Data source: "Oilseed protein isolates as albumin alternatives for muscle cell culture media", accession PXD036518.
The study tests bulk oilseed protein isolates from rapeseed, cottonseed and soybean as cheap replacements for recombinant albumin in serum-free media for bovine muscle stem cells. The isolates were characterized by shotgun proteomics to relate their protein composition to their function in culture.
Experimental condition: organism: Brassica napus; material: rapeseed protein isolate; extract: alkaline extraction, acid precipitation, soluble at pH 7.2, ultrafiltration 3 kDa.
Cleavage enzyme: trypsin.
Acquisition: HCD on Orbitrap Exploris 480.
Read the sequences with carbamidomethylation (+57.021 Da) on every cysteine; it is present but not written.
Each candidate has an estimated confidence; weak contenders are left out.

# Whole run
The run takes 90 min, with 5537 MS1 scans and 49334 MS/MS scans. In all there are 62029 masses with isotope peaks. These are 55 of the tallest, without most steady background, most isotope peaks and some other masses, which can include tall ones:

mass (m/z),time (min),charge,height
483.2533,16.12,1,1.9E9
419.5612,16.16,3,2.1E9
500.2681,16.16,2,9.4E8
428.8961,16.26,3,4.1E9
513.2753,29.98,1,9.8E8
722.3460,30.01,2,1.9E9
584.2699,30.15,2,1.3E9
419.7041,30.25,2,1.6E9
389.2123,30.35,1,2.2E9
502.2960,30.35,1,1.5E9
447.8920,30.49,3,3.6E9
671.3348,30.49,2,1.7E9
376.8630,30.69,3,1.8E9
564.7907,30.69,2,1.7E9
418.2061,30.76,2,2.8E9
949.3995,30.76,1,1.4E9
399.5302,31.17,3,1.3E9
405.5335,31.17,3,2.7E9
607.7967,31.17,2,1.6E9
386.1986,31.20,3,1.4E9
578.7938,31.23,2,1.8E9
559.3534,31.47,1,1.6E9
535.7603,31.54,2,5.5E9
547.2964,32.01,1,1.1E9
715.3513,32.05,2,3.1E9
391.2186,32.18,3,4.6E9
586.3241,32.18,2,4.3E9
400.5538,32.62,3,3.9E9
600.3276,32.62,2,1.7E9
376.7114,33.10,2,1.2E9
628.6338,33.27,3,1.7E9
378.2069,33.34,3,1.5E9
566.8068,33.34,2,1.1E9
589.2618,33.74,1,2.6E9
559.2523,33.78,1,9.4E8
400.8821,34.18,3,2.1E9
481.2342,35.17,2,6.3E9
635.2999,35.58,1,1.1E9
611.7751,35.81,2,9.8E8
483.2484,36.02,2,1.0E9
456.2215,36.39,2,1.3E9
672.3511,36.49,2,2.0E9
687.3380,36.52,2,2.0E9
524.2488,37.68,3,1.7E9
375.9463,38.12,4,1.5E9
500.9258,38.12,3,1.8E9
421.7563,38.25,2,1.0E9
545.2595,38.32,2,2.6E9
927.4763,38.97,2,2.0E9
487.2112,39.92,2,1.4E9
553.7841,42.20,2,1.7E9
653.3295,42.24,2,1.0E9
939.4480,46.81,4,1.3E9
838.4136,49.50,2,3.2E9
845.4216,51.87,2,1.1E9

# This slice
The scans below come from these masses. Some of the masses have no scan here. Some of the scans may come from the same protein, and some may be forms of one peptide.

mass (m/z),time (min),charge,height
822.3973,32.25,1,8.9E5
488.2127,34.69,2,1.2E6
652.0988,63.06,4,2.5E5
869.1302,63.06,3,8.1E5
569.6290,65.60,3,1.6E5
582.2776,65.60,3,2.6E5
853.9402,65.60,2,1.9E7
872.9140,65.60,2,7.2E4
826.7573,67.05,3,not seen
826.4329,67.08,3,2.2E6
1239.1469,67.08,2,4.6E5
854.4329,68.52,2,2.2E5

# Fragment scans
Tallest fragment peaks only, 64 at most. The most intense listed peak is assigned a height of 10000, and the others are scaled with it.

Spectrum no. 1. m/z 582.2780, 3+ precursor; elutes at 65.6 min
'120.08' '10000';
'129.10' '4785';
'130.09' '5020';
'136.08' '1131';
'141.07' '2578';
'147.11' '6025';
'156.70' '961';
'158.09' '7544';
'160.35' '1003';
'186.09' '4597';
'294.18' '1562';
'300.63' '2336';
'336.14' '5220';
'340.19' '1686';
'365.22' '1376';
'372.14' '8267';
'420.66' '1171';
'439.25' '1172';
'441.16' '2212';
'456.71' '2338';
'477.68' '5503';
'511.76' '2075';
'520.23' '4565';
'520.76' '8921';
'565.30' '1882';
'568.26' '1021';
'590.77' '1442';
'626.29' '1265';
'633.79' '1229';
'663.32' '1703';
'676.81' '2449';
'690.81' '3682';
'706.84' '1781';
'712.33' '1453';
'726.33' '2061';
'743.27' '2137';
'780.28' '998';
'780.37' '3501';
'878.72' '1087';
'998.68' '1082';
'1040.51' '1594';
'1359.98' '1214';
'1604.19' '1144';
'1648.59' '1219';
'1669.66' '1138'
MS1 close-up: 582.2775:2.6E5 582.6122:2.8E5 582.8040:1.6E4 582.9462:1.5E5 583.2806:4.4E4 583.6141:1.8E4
Interpreted peaks: imm(F) at 120.08; y1-H2O at 129.10; y1-NH3 at 130.09; y1 at 147.11; a2 at 158.09; b2 at 186.09; y2 at 294.18; y3 at 365.22; y5 at 565.30; y12++ at 663.32; y13++ at 706.84; b7 at 743.27; y14++ at 780.37
Matches:
  NAFSGIDPNIIAEAFK + a calcium ion in place of two protons (+37.947 Da) (site open) [high, 90%]
Source protein: 11S globulin (BnaC08g43570D, A0A078FAN5)

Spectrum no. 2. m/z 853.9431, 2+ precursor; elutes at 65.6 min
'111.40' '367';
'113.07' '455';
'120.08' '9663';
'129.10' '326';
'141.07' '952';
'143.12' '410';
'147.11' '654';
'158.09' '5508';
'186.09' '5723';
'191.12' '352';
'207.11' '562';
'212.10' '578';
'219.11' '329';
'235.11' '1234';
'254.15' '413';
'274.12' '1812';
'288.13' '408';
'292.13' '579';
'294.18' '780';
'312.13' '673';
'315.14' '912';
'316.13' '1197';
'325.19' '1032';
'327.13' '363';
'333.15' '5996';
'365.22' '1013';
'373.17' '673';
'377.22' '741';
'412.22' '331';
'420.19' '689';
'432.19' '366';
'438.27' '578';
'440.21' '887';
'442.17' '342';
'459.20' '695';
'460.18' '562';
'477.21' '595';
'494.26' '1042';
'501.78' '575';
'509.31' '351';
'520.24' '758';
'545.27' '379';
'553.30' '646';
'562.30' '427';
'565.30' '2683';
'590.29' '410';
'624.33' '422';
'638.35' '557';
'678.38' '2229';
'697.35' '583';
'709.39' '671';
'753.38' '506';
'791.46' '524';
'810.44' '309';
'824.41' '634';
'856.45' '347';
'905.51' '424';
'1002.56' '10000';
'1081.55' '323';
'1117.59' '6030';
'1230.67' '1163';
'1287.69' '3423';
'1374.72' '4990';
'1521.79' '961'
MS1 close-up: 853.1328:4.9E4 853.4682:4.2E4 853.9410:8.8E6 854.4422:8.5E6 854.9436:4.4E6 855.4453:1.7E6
Compared with scan 1, the neutral mass is about 37.94 Da lighter. The peaks in common include that scan's b2, y1, y2, y3 and y5.
Interpreted peaks: imm(F) at 120.08; y1-H2O at 129.10; y1 at 147.11; a2 at 158.09; b2 at 186.09; int. AF-CO at 191.12; int. FS-CO at 207.11; int. PN at 212.10; int. AF at 219.11; int. FS at 235.11; int. FSG-H2O at 274.12; int. FSG at 292.13; y2 at 294.18; b3-H2O at 315.14; b3-NH3 at 316.13; int. PNI at 325.19; int. DPN at 327.13; b3 at 333.15; y3 at 365.22; int. SGID at 373.17; b4 at 420.19; int. PNII at 438.27; int. IDPN at 440.21; b5-H2O at 459.20; b5-NH3 at 460.18; b5 at 477.21; y4 at 494.26; y9++ at 501.78; int. PNIIA at 509.31; a6 at 562.30; y5 at 565.30; b6 at 590.29; int. PNIIAE at 638.35; y6 at 678.38; y7 at 791.46; y8 at 905.51; y9 at 1002.56; y10 at 1117.59; y11 at 1230.67; y12 at 1287.69; y13 at 1374.72; y14 at 1521.79
Matches:
  NAFSGIDPNIIAEAFK [very high, 99%]
Source protein: 11S globulin (BnaC08g43570D, A0A078FAN5)

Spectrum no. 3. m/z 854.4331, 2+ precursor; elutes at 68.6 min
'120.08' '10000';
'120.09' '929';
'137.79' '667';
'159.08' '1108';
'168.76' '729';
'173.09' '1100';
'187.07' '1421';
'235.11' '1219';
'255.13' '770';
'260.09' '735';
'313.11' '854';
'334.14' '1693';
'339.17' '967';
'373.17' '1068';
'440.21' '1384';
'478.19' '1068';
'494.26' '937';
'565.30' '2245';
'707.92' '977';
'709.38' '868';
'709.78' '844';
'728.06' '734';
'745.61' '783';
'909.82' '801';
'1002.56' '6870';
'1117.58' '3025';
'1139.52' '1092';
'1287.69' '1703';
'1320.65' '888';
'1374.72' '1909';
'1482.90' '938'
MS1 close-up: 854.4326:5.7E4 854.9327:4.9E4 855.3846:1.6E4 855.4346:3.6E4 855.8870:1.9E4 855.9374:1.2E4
Compared with scan 2, this peptide measures about 0.98 Da heavier. Recurring here: scan 2's y4, y5, y9, y10, y12 and y13. Moved by the same mass: scan 2's b2 to 187.07, b3 to 334.14, b5 to 478.19.
Interpreted peaks: imm(F) at 120.08; a2 at 159.08; b2 at 187.07; int. FS at 235.11; b3 at 334.14; int. SGID at 373.17; int. IDPN at 440.21; b5 at 478.19; y4 at 494.26; y5 at 565.30; y9 at 1002.56; y10 at 1117.58; y12 at 1287.69; y13 at 1374.72
Matches:
  N[Deamidated]AFSGIDPNIIAEAFK [high, 95%]
Source protein: 11S globulin (BnaC08g43570D, A0A078FAN5)

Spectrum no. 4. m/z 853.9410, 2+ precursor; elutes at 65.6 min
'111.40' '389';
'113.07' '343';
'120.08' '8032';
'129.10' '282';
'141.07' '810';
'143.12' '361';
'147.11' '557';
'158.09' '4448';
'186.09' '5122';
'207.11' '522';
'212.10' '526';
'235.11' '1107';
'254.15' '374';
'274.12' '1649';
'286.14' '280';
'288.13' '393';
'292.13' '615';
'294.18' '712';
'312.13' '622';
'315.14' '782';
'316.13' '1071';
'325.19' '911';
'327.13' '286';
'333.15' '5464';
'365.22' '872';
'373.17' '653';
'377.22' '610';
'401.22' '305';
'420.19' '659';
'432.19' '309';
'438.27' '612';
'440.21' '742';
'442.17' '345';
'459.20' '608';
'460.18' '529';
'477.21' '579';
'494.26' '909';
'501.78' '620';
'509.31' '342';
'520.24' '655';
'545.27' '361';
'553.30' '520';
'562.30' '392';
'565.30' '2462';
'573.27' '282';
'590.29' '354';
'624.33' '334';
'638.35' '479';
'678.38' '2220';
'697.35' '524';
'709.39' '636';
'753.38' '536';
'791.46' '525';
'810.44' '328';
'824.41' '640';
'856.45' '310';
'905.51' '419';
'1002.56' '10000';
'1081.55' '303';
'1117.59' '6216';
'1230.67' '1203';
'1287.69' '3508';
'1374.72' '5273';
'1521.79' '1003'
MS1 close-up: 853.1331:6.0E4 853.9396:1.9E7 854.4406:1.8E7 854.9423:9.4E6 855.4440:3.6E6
Same precursor as scan 2 and at about the same time. Recurring here: that scan's y8, y9, y9++, y10, y11, y12, y13 and y14.
Interpreted peaks: imm(F) at 120.08; y1-H2O at 129.10; y1 at 147.11; a2 at 158.09; b2 at 186.09; int. FS-CO at 207.11; int. PN at 212.10; int. FS at 235.11; int. FSG-H2O at 274.12; int. GID at 286.14; int. FSG at 292.13; y2 at 294.18; b3-H2O at 315.14; b3-NH3 at 316.13; int. PNI at 325.19; int. DPN at 327.13; b3 at 333.15; y3 at 365.22; int. SGID at 373.17; b4 at 420.19; int. PNII at 438.27; int. IDPN at 440.21; b5-H2O at 459.20; b5-NH3 at 460.18; b5 at 477.21; y4 at 494.26; y9++ at 501.78; int. PNIIA at 509.31; a6 at 562.30; y5 at 565.30; b6-NH3 at 573.27; b6 at 590.29; int. PNIIAE at 638.35; y6 at 678.38; y7 at 791.46; y8 at 905.51; y9 at 1002.56; y10 at 1117.59; y11 at 1230.67; y12 at 1287.69; y13 at 1374.72; y14 at 1521.79
Matches:
  NAFSGIDPNIIAEAFK [very high, 99%]
Source protein: 11S globulin (BnaC08g43570D, A0A078FAN5)

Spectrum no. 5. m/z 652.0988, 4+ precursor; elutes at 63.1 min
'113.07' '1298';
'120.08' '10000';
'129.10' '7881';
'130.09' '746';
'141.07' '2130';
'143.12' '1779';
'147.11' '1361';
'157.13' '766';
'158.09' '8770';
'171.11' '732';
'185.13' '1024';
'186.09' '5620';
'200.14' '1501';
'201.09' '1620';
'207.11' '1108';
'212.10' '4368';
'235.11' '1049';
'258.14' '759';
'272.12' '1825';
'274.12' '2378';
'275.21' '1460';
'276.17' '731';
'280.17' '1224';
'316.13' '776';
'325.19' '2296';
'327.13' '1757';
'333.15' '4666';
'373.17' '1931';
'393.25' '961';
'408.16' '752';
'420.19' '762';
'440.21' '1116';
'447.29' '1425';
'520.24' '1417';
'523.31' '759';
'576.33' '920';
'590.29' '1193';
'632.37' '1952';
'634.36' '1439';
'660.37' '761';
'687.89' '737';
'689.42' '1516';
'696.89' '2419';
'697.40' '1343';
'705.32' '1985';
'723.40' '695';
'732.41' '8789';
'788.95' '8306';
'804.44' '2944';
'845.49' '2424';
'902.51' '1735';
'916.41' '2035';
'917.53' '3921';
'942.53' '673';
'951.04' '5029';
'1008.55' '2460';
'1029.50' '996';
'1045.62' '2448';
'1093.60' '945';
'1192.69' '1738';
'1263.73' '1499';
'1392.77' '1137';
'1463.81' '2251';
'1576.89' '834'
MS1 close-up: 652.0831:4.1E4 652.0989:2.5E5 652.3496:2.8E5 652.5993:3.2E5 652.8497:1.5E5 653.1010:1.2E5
Against scan 2, the neutral mass is about 898.49 Da heavier. Recurring here: scan 2's b2, b3, b4, b6 and y1. Shifted by that mass: that scan's y2 to 1192.69 (y10 here), y3 to 1263.73 (y11 here), y4 to 1392.77 (y12 here), y5 to 1463.81 (y13 here), y6 to 1576.89 (y14 here).
Interpreted peaks: imm(F) at 120.08; y1-H2O at 129.10; y1-NH3 at 130.09; int. GI-CO at 143.12; y1 at 147.11; int. IA-CO at 157.13; a2 at 158.09; int. GI at 171.11; int. IA at 185.13; b2 at 186.09; int. AK at 200.14; int. AE at 201.09; int. FS-CO at 207.11; int. PN at 212.10; int. FS at 235.11; int. SGI at 258.14; int. AEA at 272.12; y2 at 275.21; int. FK at 276.17; b3-NH3 at 316.13; int. PNI at 325.19; int. DPN at 327.13; b3 at 333.15; int. SGID at 373.17; b4 at 420.19; int. IDPN at 440.21; y4 at 447.29; y9++ at 523.31; y5 at 576.33; b6 at 590.29; y11++ at 632.37; y17+++ at 634.36; y12-H2O++ at 687.89; y6 at 689.42; y12++ at 696.89; b7 at 705.32; y13-H2O++ at 723.40; y13++ at 732.41; y14++ at 788.95; y7 at 804.44; y15++ at 845.49; y16++ at 902.51; b9 at 916.41; y8 at 917.53; y17-NH3++ at 942.53; y17++ at 951.04; y18++ at 1008.55; b10 at 1029.50; y9 at 1045.62; y20++ at 1093.60; y10 at 1192.69; y11 at 1263.73; y12 at 1392.77; y13 at 1463.81; y14 at 1576.89
Matches:
  NAFSGIDPNIIAEAFKIDIETAKK [very high, 99%]
Source protein: 11S globulin (BnaC08g43570D, A0A078FAN5)

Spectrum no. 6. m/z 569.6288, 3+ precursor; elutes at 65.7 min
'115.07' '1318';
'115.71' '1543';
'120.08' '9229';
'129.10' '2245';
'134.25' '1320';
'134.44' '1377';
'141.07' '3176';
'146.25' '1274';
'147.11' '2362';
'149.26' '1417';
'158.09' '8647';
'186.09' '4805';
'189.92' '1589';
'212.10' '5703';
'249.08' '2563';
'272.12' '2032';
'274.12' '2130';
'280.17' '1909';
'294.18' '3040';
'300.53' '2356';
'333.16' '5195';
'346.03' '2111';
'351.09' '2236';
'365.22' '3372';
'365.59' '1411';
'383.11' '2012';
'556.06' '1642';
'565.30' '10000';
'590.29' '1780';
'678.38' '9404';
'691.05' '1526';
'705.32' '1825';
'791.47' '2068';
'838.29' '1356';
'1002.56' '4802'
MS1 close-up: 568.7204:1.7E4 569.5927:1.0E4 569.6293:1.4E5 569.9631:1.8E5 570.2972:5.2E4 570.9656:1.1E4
The same neutral mass as scan 4, in a different charge state and at about the same time. The peaks in common include scan 4's b6, y1, y2, y3, y5, y6, y7 and y9.
Interpreted peaks: imm(F) at 120.08; y1-H2O at 129.10; y1 at 147.11; a2 at 158.09; b2 at 186.09; int. PN at 212.10; int. AEA at 272.12; y2 at 294.18; b3 at 333.16; y3 at 365.22; y5 at 565.30; b6 at 590.29; y6 at 678.38; b7 at 705.32; y7 at 791.47; y9 at 1002.56
Matches:
  NAFSGIDPNIIAEAFK [very high, 99%]
Source protein: 11S globulin (BnaC08g43570D, A0A078FAN5)

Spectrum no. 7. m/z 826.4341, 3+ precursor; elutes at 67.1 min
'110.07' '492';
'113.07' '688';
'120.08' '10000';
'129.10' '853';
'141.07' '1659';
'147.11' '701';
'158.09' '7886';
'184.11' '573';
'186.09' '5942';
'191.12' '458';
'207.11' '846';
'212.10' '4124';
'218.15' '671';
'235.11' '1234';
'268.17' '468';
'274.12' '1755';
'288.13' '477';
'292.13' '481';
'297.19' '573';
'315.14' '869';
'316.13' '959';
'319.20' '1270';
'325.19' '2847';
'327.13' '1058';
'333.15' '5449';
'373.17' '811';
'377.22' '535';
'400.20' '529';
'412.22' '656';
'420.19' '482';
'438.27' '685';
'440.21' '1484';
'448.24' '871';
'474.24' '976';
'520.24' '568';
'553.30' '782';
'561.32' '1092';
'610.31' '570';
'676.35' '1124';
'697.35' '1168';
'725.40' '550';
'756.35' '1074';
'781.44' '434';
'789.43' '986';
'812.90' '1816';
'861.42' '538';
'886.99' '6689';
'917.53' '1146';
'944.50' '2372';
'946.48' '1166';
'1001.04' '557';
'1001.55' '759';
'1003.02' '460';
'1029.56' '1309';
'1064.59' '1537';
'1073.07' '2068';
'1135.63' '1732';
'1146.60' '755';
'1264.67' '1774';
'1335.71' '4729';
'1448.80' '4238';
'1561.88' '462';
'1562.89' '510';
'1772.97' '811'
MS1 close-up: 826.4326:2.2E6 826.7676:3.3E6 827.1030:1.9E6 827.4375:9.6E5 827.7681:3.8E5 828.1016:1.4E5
Compared with scan 5, this peptide measures about 128.09 Da lighter. Recurring here: scan 5's b2, b3, b4 and y1. Moved by the same mass: scan 5's y4 to 319.20 (y3 here), y5 to 448.24 (y4 here), y6 to 561.32 (y5 here), y7 to 676.35 (y6 here), y8 to 789.43 (y7 here).
Interpreted peaks: imm(F) at 120.08; y1-H2O at 129.10; y1 at 147.11; a2 at 158.09; int. PN-CO at 184.11; b2 at 186.09; int. FS-CO at 207.11; int. PN at 212.10; y2 at 218.15; int. FS at 235.11; int. FSG-H2O at 274.12; int. FSG at 292.13; b3-H2O at 315.14; b3-NH3 at 316.13; y3 at 319.20; int. PNI at 325.19; int. DPN at 327.13; b3 at 333.15; int. SGID at 373.17; b4 at 420.19; int. PNII at 438.27; int. IDPN at 440.21; y4 at 448.24; y5 at 561.32; y6 at 676.35; y14++ at 781.44; y7 at 789.43; y16++ at 886.99; y8 at 917.53; y17++ at 944.50; y18++ at 1001.04; y18++ isotope at 1001.55; y19++ at 1029.56; y9 at 1064.59; y20++ at 1073.07; y10 at 1135.63; y21++ at 1146.60; y11 at 1264.67; y12 at 1335.71; y13 at 1448.80; y14 at 1561.88; y14 isotope at 1562.89; y16 at 1772.97
Matches:
  NAFSGIDPNIIAEAFKIDIETAK [very high, 99%]
Source protein: 11S globulin (BnaC08g43570D, A0A078FAN5)

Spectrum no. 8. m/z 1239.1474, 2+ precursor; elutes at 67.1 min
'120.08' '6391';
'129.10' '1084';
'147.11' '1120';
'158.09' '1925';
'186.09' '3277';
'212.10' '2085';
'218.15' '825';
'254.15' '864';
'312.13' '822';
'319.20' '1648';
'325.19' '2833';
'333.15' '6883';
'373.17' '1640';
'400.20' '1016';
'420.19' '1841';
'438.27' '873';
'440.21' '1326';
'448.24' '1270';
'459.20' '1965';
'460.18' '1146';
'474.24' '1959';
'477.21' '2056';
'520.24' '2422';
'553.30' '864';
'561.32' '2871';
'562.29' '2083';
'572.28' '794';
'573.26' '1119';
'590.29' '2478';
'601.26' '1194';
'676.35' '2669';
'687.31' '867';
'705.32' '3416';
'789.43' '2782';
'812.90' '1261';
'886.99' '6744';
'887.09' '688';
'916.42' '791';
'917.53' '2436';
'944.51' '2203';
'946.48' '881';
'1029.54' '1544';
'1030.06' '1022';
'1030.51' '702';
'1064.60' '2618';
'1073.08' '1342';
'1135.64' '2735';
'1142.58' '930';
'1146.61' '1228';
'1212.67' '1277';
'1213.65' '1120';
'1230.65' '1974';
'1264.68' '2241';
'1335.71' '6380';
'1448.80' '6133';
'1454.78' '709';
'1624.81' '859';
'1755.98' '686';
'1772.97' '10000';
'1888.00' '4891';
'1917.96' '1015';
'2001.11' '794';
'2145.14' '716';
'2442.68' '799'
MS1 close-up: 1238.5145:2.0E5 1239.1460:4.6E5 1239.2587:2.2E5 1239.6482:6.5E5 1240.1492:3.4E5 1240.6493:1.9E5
The same neutral mass as scan 7, in a different charge state and at about the same time. Shared peaks include scan 7's y11, y12, y13, y16, y16++, y17++, y20++ and y21++.
Interpreted peaks: imm(F) at 120.08; y1-H2O at 129.10; y1 at 147.11; a2 at 158.09; b2 at 186.09; int. PN at 212.10; y2 at 218.15; y3 at 319.20; int. PNI at 325.19; b3 at 333.15; int. SGID at 373.17; b4 at 420.19; int. PNII at 438.27; int. IDPN at 440.21; y4 at 448.24; b5-H2O at 459.20; b5-NH3 at 460.18; b5 at 477.21; y5 at 561.32; b6-H2O at 572.28; b6-NH3 at 573.26; b6 at 590.29; y6 at 676.35; b7-H2O at 687.31; b7 at 705.32; y7 at 789.43; y16++ at 886.99; b9 at 916.42; y8 at 917.53; y17++ at 944.51; y9 at 1064.60; y20++ at 1073.08; y10 at 1135.64; b11 at 1142.58; y21++ at 1146.61; precursor-NH3++ at 1230.65; y11 at 1264.68; y12 at 1335.71; y13 at 1448.80; y16 at 1772.97; y17 at 1888.00; y18 at 2001.11; y20 at 2145.14
Matches:
  NAFSGIDPNIIAEAFKIDIETAK [very high, 99%]
Source protein: 11S globulin (BnaC08g43570D, A0A078FAN5)

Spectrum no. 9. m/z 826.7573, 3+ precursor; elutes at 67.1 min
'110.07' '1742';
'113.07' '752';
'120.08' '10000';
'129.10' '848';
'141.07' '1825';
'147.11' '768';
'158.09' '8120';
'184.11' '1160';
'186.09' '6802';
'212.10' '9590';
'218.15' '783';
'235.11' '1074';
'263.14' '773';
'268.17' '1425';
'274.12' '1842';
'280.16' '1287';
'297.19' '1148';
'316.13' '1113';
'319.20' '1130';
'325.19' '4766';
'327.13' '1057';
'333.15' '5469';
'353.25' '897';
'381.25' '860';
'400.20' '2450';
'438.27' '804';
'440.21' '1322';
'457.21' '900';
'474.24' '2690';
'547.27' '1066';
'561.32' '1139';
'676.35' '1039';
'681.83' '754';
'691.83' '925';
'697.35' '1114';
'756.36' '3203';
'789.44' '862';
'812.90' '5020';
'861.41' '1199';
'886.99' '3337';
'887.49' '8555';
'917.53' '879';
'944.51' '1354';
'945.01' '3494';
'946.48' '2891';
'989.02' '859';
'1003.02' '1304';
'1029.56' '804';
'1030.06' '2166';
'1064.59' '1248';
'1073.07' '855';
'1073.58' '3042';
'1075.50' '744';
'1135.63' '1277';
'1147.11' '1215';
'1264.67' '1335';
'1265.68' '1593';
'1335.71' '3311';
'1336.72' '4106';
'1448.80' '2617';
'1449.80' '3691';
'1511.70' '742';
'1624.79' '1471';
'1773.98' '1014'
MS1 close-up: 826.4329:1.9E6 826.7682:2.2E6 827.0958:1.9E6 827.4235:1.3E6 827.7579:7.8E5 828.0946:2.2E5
Relative to scan 7, the neutral mass is about 0.97 Da heavier. Shared peaks include scan 7's y6, y7, y8, y9, y10, y11, y12 and y13. Shifted by that mass, divided by the ion's charge: that scan's y17++ to 945.01, y19++ to 1030.06, y20++ to 1073.58, y21++ to 1147.11.
Interpreted peaks: imm(F) at 120.08; y1-H2O at 129.10; y1 at 147.11; a2 at 158.09; b2 at 186.09; y2 at 218.15; int. FS at 235.11; b3-NH3 at 316.13; y3 at 319.20; b3 at 333.15; y5 at 561.32; y6 at 676.35; y7 at 789.44; y8 at 917.53; y17++ at 945.01; y19++ at 1030.06; y9 at 1064.59; y20++ at 1073.58; y10 at 1135.63; y21++ at 1147.11; y11 at 1264.67; y11 isotope at 1265.68; y12 at 1335.71; y12 isotope at 1336.72; y13 at 1448.80; y13 isotope at 1449.80
Matches:
  NAFSGIDPN[Deamidated]IIAEAFKIDIETAK [moderate, 75%]
  NAFSGIDPNIIAEAFKIDIETAK selected as M+1 [very low, 10%]
Source protein: 11S globulin (BnaC08g43570D, A0A078FAN5)

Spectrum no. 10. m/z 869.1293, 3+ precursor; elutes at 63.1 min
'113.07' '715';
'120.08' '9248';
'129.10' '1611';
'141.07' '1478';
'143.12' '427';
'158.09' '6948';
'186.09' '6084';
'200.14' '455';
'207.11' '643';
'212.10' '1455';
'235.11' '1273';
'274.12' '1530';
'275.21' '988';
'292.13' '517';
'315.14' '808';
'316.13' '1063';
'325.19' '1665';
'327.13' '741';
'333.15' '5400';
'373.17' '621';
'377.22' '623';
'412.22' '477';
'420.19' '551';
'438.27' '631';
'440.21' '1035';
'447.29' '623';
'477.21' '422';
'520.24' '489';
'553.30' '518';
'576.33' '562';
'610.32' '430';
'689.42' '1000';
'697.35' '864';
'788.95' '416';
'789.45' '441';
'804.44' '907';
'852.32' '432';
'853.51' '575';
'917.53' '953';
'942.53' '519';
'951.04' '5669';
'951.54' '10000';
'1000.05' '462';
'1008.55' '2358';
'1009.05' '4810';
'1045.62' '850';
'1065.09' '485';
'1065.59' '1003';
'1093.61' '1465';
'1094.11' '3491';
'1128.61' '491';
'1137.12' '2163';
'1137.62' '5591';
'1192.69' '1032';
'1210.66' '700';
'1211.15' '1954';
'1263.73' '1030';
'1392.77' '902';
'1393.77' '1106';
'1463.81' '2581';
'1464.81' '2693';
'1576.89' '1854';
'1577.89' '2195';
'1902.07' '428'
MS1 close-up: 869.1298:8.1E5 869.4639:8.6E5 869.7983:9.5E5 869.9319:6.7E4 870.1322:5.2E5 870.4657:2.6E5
The same neutral mass as scan 5, in a different charge state and at about the same time. Shared peaks include scan 5's y11, y12, y13, y14, y14++, y17++, y18++ and y20++.
Interpreted peaks: imm(F) at 120.08; y1-H2O at 129.10; a2 at 158.09; b2 at 186.09; int. AK at 200.14; int. FS-CO at 207.11; int. PN at 212.10; int. FS at 235.11; int. FSG-H2O at 274.12; y2 at 275.21; int. FSG at 292.13; b3-H2O at 315.14; b3-NH3 at 316.13; int. PNI at 325.19; int. DPN at 327.13; b3 at 333.15; int. SGID at 373.17; b4 at 420.19; int. PNII at 438.27; int. IDPN at 440.21; y4 at 447.29; b5 at 477.21; y5 at 576.33; y6 at 689.42; y14++ at 788.95; y14++ isotope at 789.45; y7 at 804.44; y8 at 917.53; y17-NH3++ at 942.53; y17++ at 951.04; y17++ isotope at 951.54; y18-NH3++ at 1000.05; y18++ at 1008.55; y18++ isotope at 1009.05; y9 at 1045.62; y19++ at 1065.09; y19++ isotope at 1065.59; y20++ at 1093.61; y20++ isotope at 1094.11; y21-NH3++ at 1128.61; y21++ at 1137.12; y21++ isotope at 1137.62; y10 at 1192.69; y22++ at 1210.66; y22++ isotope at 1211.15; y11 at 1263.73; y12 at 1392.77; y12 isotope at 1393.77; y13 at 1463.81; y13 isotope at 1464.81; y14 at 1576.89; y14 isotope at 1577.89
Matches:
  NAFSGIDPNIIAEAFKIDIETAKK [very high, 99%]
Source protein: 11S globulin (BnaC08g43570D, A0A078FAN5)

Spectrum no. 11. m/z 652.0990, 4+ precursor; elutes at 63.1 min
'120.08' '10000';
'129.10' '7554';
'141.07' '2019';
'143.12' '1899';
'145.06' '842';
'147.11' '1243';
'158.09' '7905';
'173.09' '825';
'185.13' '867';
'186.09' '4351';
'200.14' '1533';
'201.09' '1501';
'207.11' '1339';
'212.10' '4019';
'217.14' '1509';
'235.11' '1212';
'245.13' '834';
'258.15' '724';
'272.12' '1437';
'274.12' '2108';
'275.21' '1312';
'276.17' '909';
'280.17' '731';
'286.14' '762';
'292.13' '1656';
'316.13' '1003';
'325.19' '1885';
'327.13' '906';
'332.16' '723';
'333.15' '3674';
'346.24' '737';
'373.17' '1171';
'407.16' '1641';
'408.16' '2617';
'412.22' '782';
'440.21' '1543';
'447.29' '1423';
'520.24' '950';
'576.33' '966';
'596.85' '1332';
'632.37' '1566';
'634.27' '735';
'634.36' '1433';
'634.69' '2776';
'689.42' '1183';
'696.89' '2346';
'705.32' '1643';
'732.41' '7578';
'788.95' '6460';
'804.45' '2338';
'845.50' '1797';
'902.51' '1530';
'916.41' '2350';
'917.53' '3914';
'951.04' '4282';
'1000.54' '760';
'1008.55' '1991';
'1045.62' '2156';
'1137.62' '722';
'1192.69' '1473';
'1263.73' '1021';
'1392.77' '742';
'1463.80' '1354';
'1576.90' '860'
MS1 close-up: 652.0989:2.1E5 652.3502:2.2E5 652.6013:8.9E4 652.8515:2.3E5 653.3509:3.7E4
Same precursor as scan 5 and at about the same time. Shared peaks include scan 5's y13++, y14, y14++, y15++, y16++, y17++, y17+++ and y18++.
Interpreted peaks: imm(F) at 120.08; y1-H2O at 129.10; int. SG at 145.06; y1 at 147.11; a2 at 158.09; int. TA at 173.09; int. IA at 185.13; b2 at 186.09; int. AK at 200.14; int. AE at 201.09; int. FS-CO at 207.11; int. PN at 212.10; int. FS at 235.11; int. SGI at 258.15; int. AEA at 272.12; int. FSG-H2O at 274.12; y2 at 275.21; int. FK at 276.17; int. GID at 286.14; int. FSG at 292.13; b3-NH3 at 316.13; int. PNI at 325.19; int. DPN at 327.13; b3 at 333.15; y3 at 346.24; int. SGID at 373.17; int. IDPN at 440.21; y4 at 447.29; y5 at 576.33; y10++ at 596.85; y11++ at 632.37; y17+++ at 634.36; y17+++ isotope at 634.69; y6 at 689.42; y12++ at 696.89; b7 at 705.32; y13++ at 732.41; y14++ at 788.95; y7 at 804.45; y15++ at 845.50; y16++ at 902.51; b9 at 916.41; y8 at 917.53; y17++ at 951.04; y18++ at 1008.55; y9 at 1045.62; y10 at 1192.69; y11 at 1263.73; y12 at 1392.77; y13 at 1463.80; y14 at 1576.90
Matches:
  NAFSGIDPNIIAEAFKIDIETAKK [very high, 99%]
Source protein: 11S globulin (BnaC08g43570D, A0A078FAN5)

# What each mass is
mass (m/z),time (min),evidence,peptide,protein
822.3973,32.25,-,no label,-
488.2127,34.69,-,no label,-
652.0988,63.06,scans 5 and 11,NAFSGIDPNIIAEAFKIDIETAKK,11S globulin (A0A078FAN5)
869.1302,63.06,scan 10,NAFSGIDPNIIAEAFKIDIETAKK,11S globulin (A0A078FAN5)
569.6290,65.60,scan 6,NAFSGIDPNIIAEAFK,11S globulin (A0A078FAN5)
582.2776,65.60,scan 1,"NAFSGIDPNIIAEAFK, carrying a calcium ion in place of two protons (+37.947 Da) at an undetermined site",11S globulin (A0A078FAN5)
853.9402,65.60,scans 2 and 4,NAFSGIDPNIIAEAFK,11S globulin (A0A078FAN5)
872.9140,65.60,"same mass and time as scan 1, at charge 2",NAFSGIDPNIIAEAFK with a calcium ion in place of two protons (+37.947 Da) (unlocalised),11S globulin (A0A078FAN5)
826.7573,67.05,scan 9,NAFSGIDPN[Deamidated]IIAEAFKIDIETAK (uncertain),11S globulin (A0A078FAN5)
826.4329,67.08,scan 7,NAFSGIDPNIIAEAFKIDIETAK,11S globulin (A0A078FAN5)
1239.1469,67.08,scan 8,NAFSGIDPNIIAEAFKIDIETAK,11S globulin (A0A078FAN5)
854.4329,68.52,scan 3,N[Deamidated]AFSGIDPNIIAEAFK,11S globulin (A0A078FAN5)

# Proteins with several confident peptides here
- Scans 1, 2, 3, 4, 5, 6, 7, 8, 9, 10 and 11: 3 peptides of 11S globulin (BnaC08g43570D, A0A078FAN5). These scans cover residues 209-232 of its 446 residues.